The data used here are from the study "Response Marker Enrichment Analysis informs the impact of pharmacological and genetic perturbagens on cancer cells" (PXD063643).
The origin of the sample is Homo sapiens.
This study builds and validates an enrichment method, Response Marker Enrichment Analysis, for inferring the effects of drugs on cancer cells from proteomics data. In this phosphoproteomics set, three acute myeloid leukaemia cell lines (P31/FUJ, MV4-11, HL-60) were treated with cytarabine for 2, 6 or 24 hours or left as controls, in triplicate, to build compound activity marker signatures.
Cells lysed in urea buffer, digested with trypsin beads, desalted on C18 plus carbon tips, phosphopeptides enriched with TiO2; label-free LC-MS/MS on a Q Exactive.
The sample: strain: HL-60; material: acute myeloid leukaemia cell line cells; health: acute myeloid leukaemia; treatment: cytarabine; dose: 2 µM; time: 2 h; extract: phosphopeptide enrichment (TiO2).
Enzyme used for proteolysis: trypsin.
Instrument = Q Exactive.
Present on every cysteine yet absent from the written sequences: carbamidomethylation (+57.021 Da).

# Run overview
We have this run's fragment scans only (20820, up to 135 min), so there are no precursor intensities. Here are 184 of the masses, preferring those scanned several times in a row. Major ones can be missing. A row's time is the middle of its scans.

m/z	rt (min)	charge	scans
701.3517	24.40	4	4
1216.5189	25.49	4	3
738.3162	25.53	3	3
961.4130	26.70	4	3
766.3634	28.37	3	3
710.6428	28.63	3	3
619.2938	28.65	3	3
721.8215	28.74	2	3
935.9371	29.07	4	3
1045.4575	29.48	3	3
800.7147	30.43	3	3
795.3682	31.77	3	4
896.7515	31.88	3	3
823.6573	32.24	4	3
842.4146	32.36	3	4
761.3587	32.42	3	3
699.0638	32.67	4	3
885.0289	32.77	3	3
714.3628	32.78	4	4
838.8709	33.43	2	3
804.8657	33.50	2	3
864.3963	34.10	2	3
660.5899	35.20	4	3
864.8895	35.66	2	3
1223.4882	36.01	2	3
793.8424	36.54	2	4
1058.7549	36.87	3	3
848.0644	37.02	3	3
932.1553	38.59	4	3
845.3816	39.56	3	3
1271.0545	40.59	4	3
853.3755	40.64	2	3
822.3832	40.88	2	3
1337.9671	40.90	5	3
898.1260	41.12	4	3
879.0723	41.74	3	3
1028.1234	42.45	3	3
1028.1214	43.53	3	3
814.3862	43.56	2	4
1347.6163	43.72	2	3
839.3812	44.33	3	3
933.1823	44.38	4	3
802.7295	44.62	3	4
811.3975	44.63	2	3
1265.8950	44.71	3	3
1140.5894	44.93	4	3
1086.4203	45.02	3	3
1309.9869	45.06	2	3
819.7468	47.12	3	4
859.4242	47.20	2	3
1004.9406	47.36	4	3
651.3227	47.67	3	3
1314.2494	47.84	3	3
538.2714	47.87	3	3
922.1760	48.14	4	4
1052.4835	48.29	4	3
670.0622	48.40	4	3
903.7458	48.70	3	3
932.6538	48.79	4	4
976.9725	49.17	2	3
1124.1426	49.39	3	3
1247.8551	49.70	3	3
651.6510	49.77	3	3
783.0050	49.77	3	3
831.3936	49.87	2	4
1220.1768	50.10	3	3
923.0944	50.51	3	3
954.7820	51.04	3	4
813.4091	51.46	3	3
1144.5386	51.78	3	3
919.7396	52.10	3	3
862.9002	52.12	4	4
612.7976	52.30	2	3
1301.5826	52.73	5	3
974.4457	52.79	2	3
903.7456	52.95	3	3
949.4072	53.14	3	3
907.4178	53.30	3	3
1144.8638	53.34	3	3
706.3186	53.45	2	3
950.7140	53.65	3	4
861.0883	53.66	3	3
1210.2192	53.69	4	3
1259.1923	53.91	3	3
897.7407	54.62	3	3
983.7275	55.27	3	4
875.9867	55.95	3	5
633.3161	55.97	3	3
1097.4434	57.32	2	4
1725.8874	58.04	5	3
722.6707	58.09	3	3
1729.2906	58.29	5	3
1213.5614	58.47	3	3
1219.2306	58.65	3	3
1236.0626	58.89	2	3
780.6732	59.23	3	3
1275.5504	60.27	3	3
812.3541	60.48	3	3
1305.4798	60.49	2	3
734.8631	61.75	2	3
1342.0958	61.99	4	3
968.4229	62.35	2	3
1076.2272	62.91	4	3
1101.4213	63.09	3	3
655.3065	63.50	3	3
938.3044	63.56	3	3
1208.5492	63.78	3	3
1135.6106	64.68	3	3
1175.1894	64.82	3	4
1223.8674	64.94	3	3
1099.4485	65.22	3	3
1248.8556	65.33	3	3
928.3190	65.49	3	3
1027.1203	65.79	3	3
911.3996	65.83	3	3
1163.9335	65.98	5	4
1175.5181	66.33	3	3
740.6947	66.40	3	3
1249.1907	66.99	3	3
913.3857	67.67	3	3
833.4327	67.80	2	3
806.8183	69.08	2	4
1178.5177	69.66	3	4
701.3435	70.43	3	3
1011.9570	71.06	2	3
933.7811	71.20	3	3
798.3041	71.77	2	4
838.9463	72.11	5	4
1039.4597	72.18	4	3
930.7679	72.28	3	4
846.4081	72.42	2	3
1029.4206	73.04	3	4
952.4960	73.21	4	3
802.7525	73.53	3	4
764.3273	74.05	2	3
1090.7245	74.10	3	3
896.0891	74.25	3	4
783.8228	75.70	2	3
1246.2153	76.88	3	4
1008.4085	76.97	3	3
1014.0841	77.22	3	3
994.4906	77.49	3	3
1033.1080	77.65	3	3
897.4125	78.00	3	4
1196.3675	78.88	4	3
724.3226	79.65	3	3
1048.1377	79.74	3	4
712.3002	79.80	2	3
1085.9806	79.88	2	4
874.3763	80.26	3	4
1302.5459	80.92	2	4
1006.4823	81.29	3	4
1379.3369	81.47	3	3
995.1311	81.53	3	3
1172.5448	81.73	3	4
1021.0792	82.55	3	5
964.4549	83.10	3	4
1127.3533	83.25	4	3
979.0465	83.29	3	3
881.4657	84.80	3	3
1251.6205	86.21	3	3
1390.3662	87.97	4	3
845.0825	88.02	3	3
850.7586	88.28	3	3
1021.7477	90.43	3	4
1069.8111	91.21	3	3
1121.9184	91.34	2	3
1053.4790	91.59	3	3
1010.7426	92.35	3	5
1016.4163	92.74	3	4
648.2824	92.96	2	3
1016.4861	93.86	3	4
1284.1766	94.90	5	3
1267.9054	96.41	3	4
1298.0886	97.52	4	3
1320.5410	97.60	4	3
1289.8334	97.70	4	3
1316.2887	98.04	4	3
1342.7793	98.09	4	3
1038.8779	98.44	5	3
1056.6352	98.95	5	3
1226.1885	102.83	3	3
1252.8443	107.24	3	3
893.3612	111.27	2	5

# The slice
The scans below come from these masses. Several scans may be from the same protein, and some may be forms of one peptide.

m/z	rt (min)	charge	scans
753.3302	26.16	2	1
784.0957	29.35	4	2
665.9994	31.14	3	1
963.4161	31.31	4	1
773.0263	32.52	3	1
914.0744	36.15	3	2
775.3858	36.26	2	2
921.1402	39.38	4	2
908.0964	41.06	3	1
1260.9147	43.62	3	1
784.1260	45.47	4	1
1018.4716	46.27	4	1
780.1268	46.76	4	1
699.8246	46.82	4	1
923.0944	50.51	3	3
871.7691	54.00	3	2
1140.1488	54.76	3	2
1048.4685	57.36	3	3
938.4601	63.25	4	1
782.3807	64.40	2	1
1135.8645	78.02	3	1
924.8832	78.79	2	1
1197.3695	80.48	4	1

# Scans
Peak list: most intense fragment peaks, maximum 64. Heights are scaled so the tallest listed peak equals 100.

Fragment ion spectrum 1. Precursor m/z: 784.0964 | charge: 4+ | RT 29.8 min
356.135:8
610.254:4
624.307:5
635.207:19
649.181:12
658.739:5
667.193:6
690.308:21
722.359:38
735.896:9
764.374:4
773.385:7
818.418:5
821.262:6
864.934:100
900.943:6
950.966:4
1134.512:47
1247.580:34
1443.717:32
Top candidate: SHMSGS(ph)PGPGGSNTAPSTPVIGGSDKPGMEEK (0.45); else SHMS(ph)GSPGPGGSNTAPSTPVIGGSDKPGMEEK (0.35); else S(ph)HMSGSPGPGGSNTAPSTPVIGGSDKPGMEEK (0.10)
Ion assignments, taking the likeliest candidate: 690.308 = y6, 818.418 = y7, 1134.512 = y11, 1247.580 = y12, 624.307 = y12(2+), 1443.717 = y14, 722.359 = y14(2+), 864.934 = y17(2+), 950.966 = y19(2+), 356.135 = b3, 667.193 = b6, 821.262 = b8, 764.374 = y15-17(2+), 649.181 = b6-18, 658.739 = b14-18(2+)

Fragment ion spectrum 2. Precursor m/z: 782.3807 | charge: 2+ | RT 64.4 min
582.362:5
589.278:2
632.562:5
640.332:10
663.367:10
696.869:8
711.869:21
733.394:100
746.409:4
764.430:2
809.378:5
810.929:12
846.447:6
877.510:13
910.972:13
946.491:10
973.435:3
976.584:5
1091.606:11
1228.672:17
Top candidate: AS(ph)PHDVLETIFVR (0.99)
Ion assignments: 764.430 = y6, 877.510 = y7, 976.584 = y8, 1091.606 = y9, 1228.672 = y10, 663.367 = y11(2+), 746.409 = y6-18, 589.278 = b6-98, 733.394 = prec-98(2+)

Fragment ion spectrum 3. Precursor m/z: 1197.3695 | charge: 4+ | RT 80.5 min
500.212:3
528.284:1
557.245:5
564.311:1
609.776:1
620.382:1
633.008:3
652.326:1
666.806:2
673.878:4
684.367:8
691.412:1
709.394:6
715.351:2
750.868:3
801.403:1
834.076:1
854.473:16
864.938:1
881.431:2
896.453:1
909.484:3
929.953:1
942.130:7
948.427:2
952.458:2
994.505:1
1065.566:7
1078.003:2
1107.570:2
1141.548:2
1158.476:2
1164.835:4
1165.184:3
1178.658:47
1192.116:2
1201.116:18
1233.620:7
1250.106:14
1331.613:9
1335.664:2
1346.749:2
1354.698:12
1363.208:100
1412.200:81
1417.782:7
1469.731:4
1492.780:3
Top candidate: unknown

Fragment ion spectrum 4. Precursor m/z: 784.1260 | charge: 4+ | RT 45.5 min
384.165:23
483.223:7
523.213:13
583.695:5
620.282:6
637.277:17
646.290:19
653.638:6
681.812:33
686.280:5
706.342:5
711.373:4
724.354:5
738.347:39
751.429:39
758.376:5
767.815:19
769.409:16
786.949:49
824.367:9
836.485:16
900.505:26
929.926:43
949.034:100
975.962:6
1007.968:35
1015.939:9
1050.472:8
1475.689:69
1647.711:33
Top candidate: EM(ox)AHGS(ph)QEAEAPGAVAGAAEVPREPPILPR (0.60)
Ion assignments: 751.429 = y14(2+), 786.949 = y15(2+), 836.485 = y16(2+), 900.505 = y18(2+), 949.034 = y19(2+), 583.695 = b10(2+)

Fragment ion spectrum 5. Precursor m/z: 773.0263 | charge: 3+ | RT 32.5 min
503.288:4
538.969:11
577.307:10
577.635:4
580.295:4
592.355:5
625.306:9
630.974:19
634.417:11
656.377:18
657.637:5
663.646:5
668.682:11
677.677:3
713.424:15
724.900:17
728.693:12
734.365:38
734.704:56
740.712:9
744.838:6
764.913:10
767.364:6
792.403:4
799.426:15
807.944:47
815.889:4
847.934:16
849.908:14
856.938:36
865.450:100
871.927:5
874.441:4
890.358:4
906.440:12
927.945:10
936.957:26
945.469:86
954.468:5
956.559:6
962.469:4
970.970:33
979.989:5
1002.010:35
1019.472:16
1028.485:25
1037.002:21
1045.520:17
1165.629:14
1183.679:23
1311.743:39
Top candidate: ESLCDS(ph)PHQNLSRPLLENK (0.99)
Ion assignments: 503.288 = y4, 713.424 = y6, 956.559 = y8, 1183.679 = y10, 592.355 = y10(2+), 1311.743 = y11, 656.377 = y11(2+), 724.900 = y12(2+), 856.938 = y14(2+), 764.913 = y13-17(2+), 807.944 = y14-98(2+), 847.934 = y14-18(2+), 865.450 = y15-98(2+), 945.469 = y16-98(2+), 1002.010 = y17-98(2+), 1045.520 = y18-98(2+), 979.989 = b17-98(2+), 1037.002 = b18-98(2+), 767.364 = prec-17(3+)

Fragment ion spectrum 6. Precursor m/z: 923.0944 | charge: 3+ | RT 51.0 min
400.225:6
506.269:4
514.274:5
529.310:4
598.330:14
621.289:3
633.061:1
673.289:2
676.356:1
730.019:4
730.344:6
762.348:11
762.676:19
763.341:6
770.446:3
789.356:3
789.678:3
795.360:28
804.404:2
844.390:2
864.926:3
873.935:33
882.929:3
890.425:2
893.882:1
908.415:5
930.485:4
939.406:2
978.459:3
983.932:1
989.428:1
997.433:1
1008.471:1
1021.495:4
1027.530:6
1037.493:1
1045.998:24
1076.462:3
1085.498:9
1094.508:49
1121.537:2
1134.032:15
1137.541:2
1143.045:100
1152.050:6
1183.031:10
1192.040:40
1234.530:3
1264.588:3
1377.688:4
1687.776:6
Top candidate: STPVPPPVDDTWLQSASSHS(ph)PTPQR (0.80); else STPVPPPVDDTWLQSASS(ph)HSPTPQR (0.15)
Ion assignments, taking the likeliest candidate: 400.225 = y3, 598.330 = y5, 989.428 = y8, 1076.462 = y9, 1234.530 = y11, 939.406 = y16(2+), 1192.040 = y21(2+), 676.356 = b7, 1085.498 = b20(2+), 804.404 = y7-98, 978.459 = y9-98, 1264.588 = y12-98, 673.289 = y12-17(2+), 1377.688 = y13-98, 1045.998 = y19-98(2+), 1094.508 = y20-98(2+), 1143.045 = y21-98(2+), 1183.031 = y21-18(2+), 890.425 = prec-98(3+), 621.289 = internal-PPPVDD

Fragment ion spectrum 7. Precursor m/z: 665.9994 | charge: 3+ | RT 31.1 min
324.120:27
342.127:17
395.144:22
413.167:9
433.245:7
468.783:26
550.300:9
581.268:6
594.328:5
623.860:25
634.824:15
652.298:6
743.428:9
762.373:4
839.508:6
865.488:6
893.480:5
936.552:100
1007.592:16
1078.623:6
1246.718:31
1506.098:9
Top candidate: (ac)-S(ph)ETAPAAPAAAPPAEKAPVK (0.50); else (ac)-SET(ph)APAAPAAAPPAEKAPVK (0.40)
Ion assignments, taking the likeliest candidate: 839.508 = y8, 936.552 = y9, 468.783 = y9(2+), 1007.592 = y10, 1078.623 = y11, 1246.718 = y13, 623.860 = y13(2+), 743.428 = y16(2+), 342.127 = b3-98, 413.167 = b4-98, 581.268 = b6-98, 652.298 = b7-98, 594.328 = internal-PPAEKA

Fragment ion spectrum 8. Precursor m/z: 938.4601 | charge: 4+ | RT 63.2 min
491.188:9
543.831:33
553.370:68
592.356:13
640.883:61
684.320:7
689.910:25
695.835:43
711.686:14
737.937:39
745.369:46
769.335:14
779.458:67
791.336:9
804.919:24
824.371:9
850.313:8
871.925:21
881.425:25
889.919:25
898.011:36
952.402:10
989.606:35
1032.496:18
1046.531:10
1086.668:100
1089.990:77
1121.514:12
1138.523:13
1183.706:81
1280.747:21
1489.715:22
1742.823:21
Top candidate: KPSKYPLCSADAAVSTT(ph)PPGS(ph)PPPPPPLPEPPVLK at M+1 (0.20); else KPSKY(ph)PLCSADAAVSTTPPGS(ph)PPPPPPLPEPPVLK at M+1 (0.10); else KPSKYPLCSADAAVS(ph)TTPPGS(ph)PPPPPPLPEPPVLK at M+1 (0.10); else KPS(ph)KYPLCSADAAVSTTPPGS(ph)PPPPPPLPEPPVLK at M+1 (0.05)
Ion assignments, taking the likeliest candidate: 553.370 = y5, 779.458 = y7, 989.606 = y9, 1086.668 = y10, 543.831 = y10(2+), 1183.706 = y11, 592.356 = y11(2+), 1280.747 = y12, 640.883 = y12(2+), 737.937 = y14(2+), 898.011 = y18-98(2+)

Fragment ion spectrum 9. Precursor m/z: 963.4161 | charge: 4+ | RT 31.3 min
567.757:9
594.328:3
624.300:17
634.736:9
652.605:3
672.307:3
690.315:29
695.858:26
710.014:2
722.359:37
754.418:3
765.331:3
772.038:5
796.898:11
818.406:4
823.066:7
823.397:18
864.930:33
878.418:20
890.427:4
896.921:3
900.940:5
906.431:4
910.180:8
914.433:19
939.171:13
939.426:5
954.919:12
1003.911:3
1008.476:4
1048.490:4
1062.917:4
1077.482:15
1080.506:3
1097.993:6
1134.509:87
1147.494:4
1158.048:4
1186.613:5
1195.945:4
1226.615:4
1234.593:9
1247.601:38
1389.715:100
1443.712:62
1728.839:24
Top candidate: no peptide assigned

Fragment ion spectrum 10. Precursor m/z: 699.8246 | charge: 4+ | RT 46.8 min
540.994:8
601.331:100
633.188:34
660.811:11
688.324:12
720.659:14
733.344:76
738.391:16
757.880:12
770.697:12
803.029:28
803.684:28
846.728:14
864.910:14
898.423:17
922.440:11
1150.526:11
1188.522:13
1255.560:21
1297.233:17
Top candidate: TGTLQDLIQHGS(ph)PINNECHPSLER (0.65); else TGT(ph)LQDLIQHGSPINNECHPSLER (0.10); else T(ph)GTLQDLIQHGSPINNECHPSLER (0.10)
Ion assignments, taking the likeliest candidate: 601.331 = y5, 738.391 = y6, 898.423 = y7, 1255.560 = y10, 733.344 = y12(2+)

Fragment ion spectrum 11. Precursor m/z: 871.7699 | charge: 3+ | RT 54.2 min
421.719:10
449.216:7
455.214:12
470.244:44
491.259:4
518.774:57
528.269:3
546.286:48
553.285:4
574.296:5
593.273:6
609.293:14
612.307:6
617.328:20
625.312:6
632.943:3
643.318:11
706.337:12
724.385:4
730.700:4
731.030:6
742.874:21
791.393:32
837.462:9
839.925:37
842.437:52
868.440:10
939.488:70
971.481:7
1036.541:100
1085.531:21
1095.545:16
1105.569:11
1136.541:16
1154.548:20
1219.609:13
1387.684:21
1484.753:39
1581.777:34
Top candidate: VLIPLEDGPPPPANS(ph)PPPQAPAGSSK (0.99)
Ion assignments: 546.286 = y6, 617.328 = y7, 842.437 = y9, 421.719 = y9(2+), 939.488 = y10, 470.244 = y10(2+), 1036.541 = y11, 518.774 = y11(2+), 837.462 = b8, 528.269 = y6-18, 1105.569 = y12-98, 553.285 = y12-98(2+), 593.273 = y12-18(2+), 1219.609 = y13-98, 1387.684 = y15-98, 1484.753 = y16-98, 742.874 = y16-98(2+), 1581.777 = y17-98, 791.393 = y17-98(2+), 839.925 = y18-98(2+), 868.440 = y19-98(2+), 1095.545 = y23-98(2+), 455.214 = internal-PLED, 491.259 = internal-PPPQA, 574.296 = internal-PPPPAN

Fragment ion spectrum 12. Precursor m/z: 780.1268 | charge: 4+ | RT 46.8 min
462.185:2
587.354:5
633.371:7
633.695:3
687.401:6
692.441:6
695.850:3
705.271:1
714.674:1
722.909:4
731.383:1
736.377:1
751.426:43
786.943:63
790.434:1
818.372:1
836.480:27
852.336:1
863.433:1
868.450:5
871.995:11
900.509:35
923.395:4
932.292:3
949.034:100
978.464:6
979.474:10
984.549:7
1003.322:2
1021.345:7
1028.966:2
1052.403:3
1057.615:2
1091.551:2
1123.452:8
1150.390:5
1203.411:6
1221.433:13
Top candidate: EMAHGS(ph)QEAEAPGAVAGAAEVPREPPILPR (0.90)
Ion assignments: 692.441 = y6, 587.354 = y10(2+), 687.401 = y12(2+), 722.909 = y13(2+), 751.426 = y14(2+), 786.943 = y15(2+), 836.480 = y16(2+), 871.995 = y17(2+), 900.509 = y18(2+), 949.034 = y19(2+), 984.549 = y20(2+), 1021.345 = b9, 1150.390 = b10, 1221.433 = b11, 1057.615 = y9-17, 852.336 = b8-98, 932.292 = b8-18, 1003.322 = b9-18, 462.185 = b9-98(2+), 1052.403 = b10-98, 1123.452 = b11-98, 1203.411 = b11-18

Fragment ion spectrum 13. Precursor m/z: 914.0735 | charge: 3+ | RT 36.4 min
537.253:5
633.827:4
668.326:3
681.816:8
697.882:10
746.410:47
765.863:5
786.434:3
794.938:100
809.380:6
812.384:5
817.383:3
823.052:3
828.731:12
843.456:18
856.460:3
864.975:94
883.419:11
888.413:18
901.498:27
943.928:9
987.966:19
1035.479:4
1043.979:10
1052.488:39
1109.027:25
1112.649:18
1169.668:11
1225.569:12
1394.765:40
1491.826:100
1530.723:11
Top candidate: SAS(ph)PTIEAQGTSPAHDNIAFQDSTSK (0.60); else S(ph)ASPTIEAQGTSPAHDNIAFQDSTSK (0.25)
Ion assignments, taking the likeliest candidate: 537.253 = y5, 812.384 = y7, 883.419 = y8, 1225.569 = y11, 681.816 = y12(2+), 1530.723 = y14, 765.863 = y14(2+), 809.380 = y15(2+), 888.413 = y17(2+), 987.966 = y19(2+), 1052.488 = y20(2+), 1109.027 = y21(2+), 943.928 = y18-17(2+), 1043.979 = y20-17(2+), 668.326 = b7-98

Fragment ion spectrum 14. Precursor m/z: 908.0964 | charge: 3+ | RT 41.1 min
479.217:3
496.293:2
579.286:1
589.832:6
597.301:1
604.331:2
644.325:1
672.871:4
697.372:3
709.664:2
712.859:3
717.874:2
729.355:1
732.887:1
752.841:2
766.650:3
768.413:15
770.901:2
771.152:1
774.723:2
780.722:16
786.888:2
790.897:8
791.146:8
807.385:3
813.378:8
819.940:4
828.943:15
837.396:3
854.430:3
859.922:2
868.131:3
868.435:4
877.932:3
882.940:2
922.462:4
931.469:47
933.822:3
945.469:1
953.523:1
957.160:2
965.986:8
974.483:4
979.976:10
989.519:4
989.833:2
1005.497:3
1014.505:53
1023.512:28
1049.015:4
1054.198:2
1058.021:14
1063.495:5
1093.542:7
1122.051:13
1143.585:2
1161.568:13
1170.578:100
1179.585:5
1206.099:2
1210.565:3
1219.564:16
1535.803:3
Top candidate: AAAAPGASPS(ph)PGGDAAWSEAGPGPRPLAR (0.99)
Ion assignments: 496.293 = y10(2+), 604.331 = y12(2+), 697.372 = y13(2+), 732.887 = y14(2+), 1535.803 = y15, 768.413 = y15(2+), 854.430 = y17(2+), 882.940 = y18(2+), 931.469 = y19(2+), 1063.495 = y21(2+), 1219.564 = y25(2+), 597.301 = b8, 922.462 = y19-18(2+), 965.986 = y20-98(2+), 1014.505 = y21-98(2+), 1058.021 = y22-98(2+), 1093.542 = y23-98(2+), 1122.051 = y24-98(2+), 1170.578 = y25-98(2+), 1210.565 = y25-18(2+), 1206.099 = y26-98(2+), 579.286 = b8-18

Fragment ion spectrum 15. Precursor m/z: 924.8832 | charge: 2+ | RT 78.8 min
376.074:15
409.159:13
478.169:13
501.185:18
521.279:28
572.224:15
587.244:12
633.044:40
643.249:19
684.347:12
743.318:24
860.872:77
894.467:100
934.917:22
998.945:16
Top candidate: (pyro)-QPS(ph)MSETMPLYTLCK (0.30); else (pyro)-QPSMSET(ph)MPLYTLCK (0.30); else (pyro)-QPSMS(ph)ETMPLYTLCK (0.30)
Ion assignments, taking the likeliest candidate: 521.279 = y4, 684.347 = y5, 894.467 = y7, 860.872 = y14-17(2+), 409.159 = b4-98

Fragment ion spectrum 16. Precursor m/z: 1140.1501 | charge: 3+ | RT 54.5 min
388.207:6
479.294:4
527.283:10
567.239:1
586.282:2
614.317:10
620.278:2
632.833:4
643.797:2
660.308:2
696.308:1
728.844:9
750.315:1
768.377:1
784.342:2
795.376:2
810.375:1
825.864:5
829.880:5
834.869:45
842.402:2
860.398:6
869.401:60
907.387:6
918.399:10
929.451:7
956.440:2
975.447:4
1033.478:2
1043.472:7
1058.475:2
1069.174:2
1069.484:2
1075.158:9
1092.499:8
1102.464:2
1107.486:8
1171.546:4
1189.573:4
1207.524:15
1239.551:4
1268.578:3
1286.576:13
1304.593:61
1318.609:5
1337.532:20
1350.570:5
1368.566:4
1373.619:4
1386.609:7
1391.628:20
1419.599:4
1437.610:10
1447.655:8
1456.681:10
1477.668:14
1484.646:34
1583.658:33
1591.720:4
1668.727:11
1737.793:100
Top candidate: CPLSSSSLEIPDDFGGRS(ph)EDPRDFYNSYK (0.70); else CPLSSSSLEIPDDFGGRSEDPRDFYNS(ph)YK (0.10)
Ion assignments, taking the likeliest candidate: 1092.499 = y8, 1189.573 = y9, 1304.593 = y10, 907.387 = y14(2+), 1350.570 = y22(2+), 1437.610 = y24(2+), 1171.546 = b11, 1286.576 = b12, 918.399 = y7-18, 586.282 = y9-18(2+), 643.797 = y10-18(2+), 829.880 = y13-98(2+), 1268.578 = b12-18, 1107.486 = prec-98(3+)

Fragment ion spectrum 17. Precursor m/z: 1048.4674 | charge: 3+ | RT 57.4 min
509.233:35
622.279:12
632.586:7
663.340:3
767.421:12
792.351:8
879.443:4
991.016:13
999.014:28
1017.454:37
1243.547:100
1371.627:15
Top candidate: DIWPPAQAPTS(ph)SQELAGAPEPQGSCAQGGR (0.20); else DIWPPAQAPTSS(ph)QELAGAPEPQGSCAQGGR (0.20); else DIWPPAQAPT(ph)SSQELAGAPEPQGSCAQGGR (0.20)
Ion assignments, taking the likeliest candidate: 792.351 = y8, 1017.454 = y10, 509.233 = y10(2+), 1243.547 = y12, 622.279 = y12(2+), 1371.627 = y14, 879.443 = b8

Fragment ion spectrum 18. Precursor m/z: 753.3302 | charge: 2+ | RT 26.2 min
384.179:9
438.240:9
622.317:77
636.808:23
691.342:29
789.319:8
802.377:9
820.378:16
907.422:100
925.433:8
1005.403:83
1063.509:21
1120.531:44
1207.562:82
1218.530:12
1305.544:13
Top candidate: VTSGGVSES(ph)PSGFSK (0.98)
Ion assignments: 438.240 = y4, 622.317 = y6, 789.319 = y7, 1005.403 = y9, 1218.530 = y12, 1305.544 = y13, 691.342 = y7-98, 820.378 = y8-98, 907.422 = y9-98, 1063.509 = y11-98, 1120.531 = y12-98, 1207.562 = y13-98

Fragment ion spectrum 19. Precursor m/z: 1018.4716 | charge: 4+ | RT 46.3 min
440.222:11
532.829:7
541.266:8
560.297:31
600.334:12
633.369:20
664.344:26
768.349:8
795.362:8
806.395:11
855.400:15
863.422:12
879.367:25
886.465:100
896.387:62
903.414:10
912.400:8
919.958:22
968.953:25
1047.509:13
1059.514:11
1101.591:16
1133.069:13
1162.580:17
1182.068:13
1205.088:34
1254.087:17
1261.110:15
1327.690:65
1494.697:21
Top candidate: FYSQQNQPNLDTQSGPESLLNSQS(ph)PESKPQTPSQTK (0.60); else FYSQQNQPNLDTQSGPESLLNS(ph)QSPESKPQTPSQTK (0.30)
Ion assignments, taking the likeliest candidate: 560.297 = y5, 886.465 = y8, 1101.591 = y10, 1327.690 = y12, 664.344 = y12(2+), 1494.697 = y13, 855.400 = y15(2+), 912.400 = y16(2+), 968.953 = y17(2+), 1182.068 = y21(2+), 1254.087 = y23(2+), 896.387 = b7, 806.395 = y15-98(2+), 863.422 = y16-98(2+), 903.414 = y16-18(2+), 919.958 = y17-98(2+), 1133.069 = y21-98(2+), 1205.088 = y23-98(2+), 879.367 = b7-17, 541.266 = internal-PNLDT

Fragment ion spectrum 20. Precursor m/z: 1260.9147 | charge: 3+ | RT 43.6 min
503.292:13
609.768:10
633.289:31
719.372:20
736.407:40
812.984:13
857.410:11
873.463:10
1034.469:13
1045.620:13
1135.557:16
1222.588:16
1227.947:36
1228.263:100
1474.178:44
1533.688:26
Top candidate: KTQQLHPVLQKPS(ph)VFGN(deam)DSDDDDETSVSESLQR (0.25); else KTQQLHPVLQKPSVFGNDS(ph)DDDDETSVSESLQR at M+1 (0.10); else KTQQLHPVLQKPS(ph)VFGNDSDDDDETSVSESLQR at M+1 (0.10); else KTQQLHPVLQ(deam)KPS(ph)VFGNDSDDDDETSVSESLQR (0.05)
Ion assignments, taking the likeliest candidate: 503.292 = y4, 719.372 = y6, 1135.557 = y10, 736.407 = b6, 1045.620 = b9, 1474.178 = y27-98(2+), 1228.263 = prec-98(3+)

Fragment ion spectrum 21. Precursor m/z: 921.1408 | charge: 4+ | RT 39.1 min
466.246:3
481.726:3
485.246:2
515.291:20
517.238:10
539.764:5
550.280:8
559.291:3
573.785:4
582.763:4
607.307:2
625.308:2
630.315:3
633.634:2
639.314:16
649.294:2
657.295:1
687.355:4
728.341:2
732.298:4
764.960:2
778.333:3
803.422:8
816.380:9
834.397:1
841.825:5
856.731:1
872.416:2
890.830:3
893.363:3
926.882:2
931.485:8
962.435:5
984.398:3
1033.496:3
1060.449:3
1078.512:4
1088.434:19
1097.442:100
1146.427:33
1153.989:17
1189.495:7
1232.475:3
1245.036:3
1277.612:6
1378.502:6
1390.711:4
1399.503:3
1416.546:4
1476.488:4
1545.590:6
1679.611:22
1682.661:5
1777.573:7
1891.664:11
Top candidate: MLPHAPGVQM(ox)QAIPEDAVHEDS(ph)GDEDGEDPDKR (0.99)
Ion assignments: 515.291 = y4, 630.315 = y5, 816.380 = y7, 1060.449 = y9, 1399.503 = y12, 890.830 = y15(2+), 1146.427 = y20(2+), 550.280 = b5, 803.422 = b8, 931.485 = b9, 466.246 = b9(2+), 1078.512 = b10, 539.764 = b10(2+), 1277.612 = b12, 639.314 = b12(2+), 1390.711 = b13, 1416.546 = y13-98, 1545.590 = y14-98, 1682.661 = y15-98, 841.825 = y15-98(2+), 926.882 = y17-98(2+), 984.398 = y18-98(2+), 1097.442 = y20-98(2+), 1153.989 = y21-98(2+), 1189.495 = y22-98(2+), 1245.036 = b23-18(2+), 649.294 = internal-PEDAVH

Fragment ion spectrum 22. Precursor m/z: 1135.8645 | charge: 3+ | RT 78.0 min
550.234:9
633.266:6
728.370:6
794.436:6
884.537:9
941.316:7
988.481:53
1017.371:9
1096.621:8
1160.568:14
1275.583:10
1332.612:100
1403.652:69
Top candidate: LTPRPSPS(ph)PMIESTPMSIAGDATPLLDEMDR (0.15); else LTPRPS(ph)PSPMIESTPMSIAGDATPLLDEMDR (0.15); else LTPRPSPSPMIEST(ph)PMSIAGDATPLLDEMDR (0.10); else LT(ph)PRPSPSPMIESTPMSIAGDATPLLDEMDR (0.10)
Ion assignments, taking the likeliest candidate: 550.234 = y4, 988.481 = y8, 1160.568 = y10, 1275.583 = y11, 1332.612 = y12, 1403.652 = y13

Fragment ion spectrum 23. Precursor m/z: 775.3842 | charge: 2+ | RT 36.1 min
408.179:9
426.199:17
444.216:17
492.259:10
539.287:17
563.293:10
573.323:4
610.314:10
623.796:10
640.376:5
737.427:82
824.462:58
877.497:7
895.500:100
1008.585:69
Top candidate: SS(ph)SSLLASPGHISVK (0.30); else SSS(ph)SLLASPGHISVK (0.30); else S(ph)SSSLLASPGHISVK (0.15); else SSSS(ph)LLASPGHISVK (0.15)
Ion assignments, taking the likeliest candidate: 640.376 = y6, 737.427 = y7, 824.462 = y8, 895.500 = y9, 1008.585 = y10, 877.497 = y9-18, 492.259 = internal-PGHIS

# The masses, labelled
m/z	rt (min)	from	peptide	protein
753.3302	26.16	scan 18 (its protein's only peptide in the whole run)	VTSGGVSES(ph)PSGFSK	CHEK1 (rests on one peptide)
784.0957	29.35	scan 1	SHMSGS(ph)PGPGGSNTAPSTPVIGGSDKPGMEEK (site uncertain)	ESYT2
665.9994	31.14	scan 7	(ac)-S(ph)ETAPAAPAAAPPAEKAPVK (site uncertain)	H1-2
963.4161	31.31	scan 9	unassigned	-
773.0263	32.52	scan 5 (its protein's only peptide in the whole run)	ESLCDS(ph)PHQNLSRPLLENK	U2SURP (rests on one peptide)
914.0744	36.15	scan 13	SAS(ph)PTIEAQGTSPAHDNIAFQDSTSK (site uncertain)	IRAG2
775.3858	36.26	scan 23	SS(ph)SSLLASPGHISVK (site uncertain)	ESYT2
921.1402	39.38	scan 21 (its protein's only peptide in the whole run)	MLPHAPGVQM(ox)QAIPEDAVHEDS(ph)GDEDGEDPDKR	HDAC2 (rests on one peptide)
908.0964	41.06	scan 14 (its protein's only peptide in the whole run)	AAAAPGASPS(ph)PGGDAAWSEAGPGPRPLAR	MSH6 (rests on one peptide)
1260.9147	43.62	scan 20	KTQQLHPVLQKPS(ph)VFGN(deam)DSDDDDETSVSESLQR (only a guess)	NSRP1, if the peptide is right
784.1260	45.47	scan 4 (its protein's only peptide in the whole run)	EM(ox)AHGS(ph)QEAEAPGAVAGAAEVPREPPILPR (uncertain)	NUDCD3, if the peptide is right (rests on one peptide)
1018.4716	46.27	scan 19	FYSQQNQPNLDTQSGPESLLNSQS(ph)PESKPQTPSQTK (site uncertain)	ZMYM3
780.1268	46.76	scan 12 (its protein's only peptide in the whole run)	EMAHGS(ph)QEAEAPGAVAGAAEVPREPPILPR	NUDCD3 (rests on one peptide)
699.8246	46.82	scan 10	TGTLQDLIQHGS(ph)PINNECHPSLER (site uncertain)	TASOR2
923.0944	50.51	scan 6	STPVPPPVDDTWLQSASSHS(ph)PTPQR (site uncertain)	DNM2
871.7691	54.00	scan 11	VLIPLEDGPPPPANS(ph)PPPQAPAGSSK	RAB44
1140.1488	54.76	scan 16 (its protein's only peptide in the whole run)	CPLSSSSLEIPDDFGGRS(ph)EDPRDFYNSYK (uncertain)	TTC14, if the peptide is right (rests on one peptide)
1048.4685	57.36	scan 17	DIWPPAQAPTS(ph)SQELAGAPEPQGSCAQGGR (only a guess)	CTDP1, if the peptide is right
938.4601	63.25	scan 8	KPSKYPLCSADAAVSTT(ph)PPGS(ph)PPPPPPLPEPPVLK at M+1 (only a guess)	DIDO1, if the peptide is right
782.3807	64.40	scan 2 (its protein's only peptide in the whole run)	AS(ph)PHDVLETIFVR	ATG13 (rests on one peptide)
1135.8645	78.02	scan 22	LTPRPSPS(ph)PMIESTPMSIAGDATPLLDEMDR (only a guess)	SUPT6H, if the peptide is right
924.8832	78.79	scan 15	(pyro)-QPS(ph)MSETMPLYTLCK (site uncertain)	CTDP1
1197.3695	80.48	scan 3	unassigned	-

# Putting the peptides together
- Scans 1 and 23: 2 peptides of Extended synaptotagmin-2 (ESYT2, A0FGR8). These scans cover residues 688-719 and 736-750 of its 921 residues.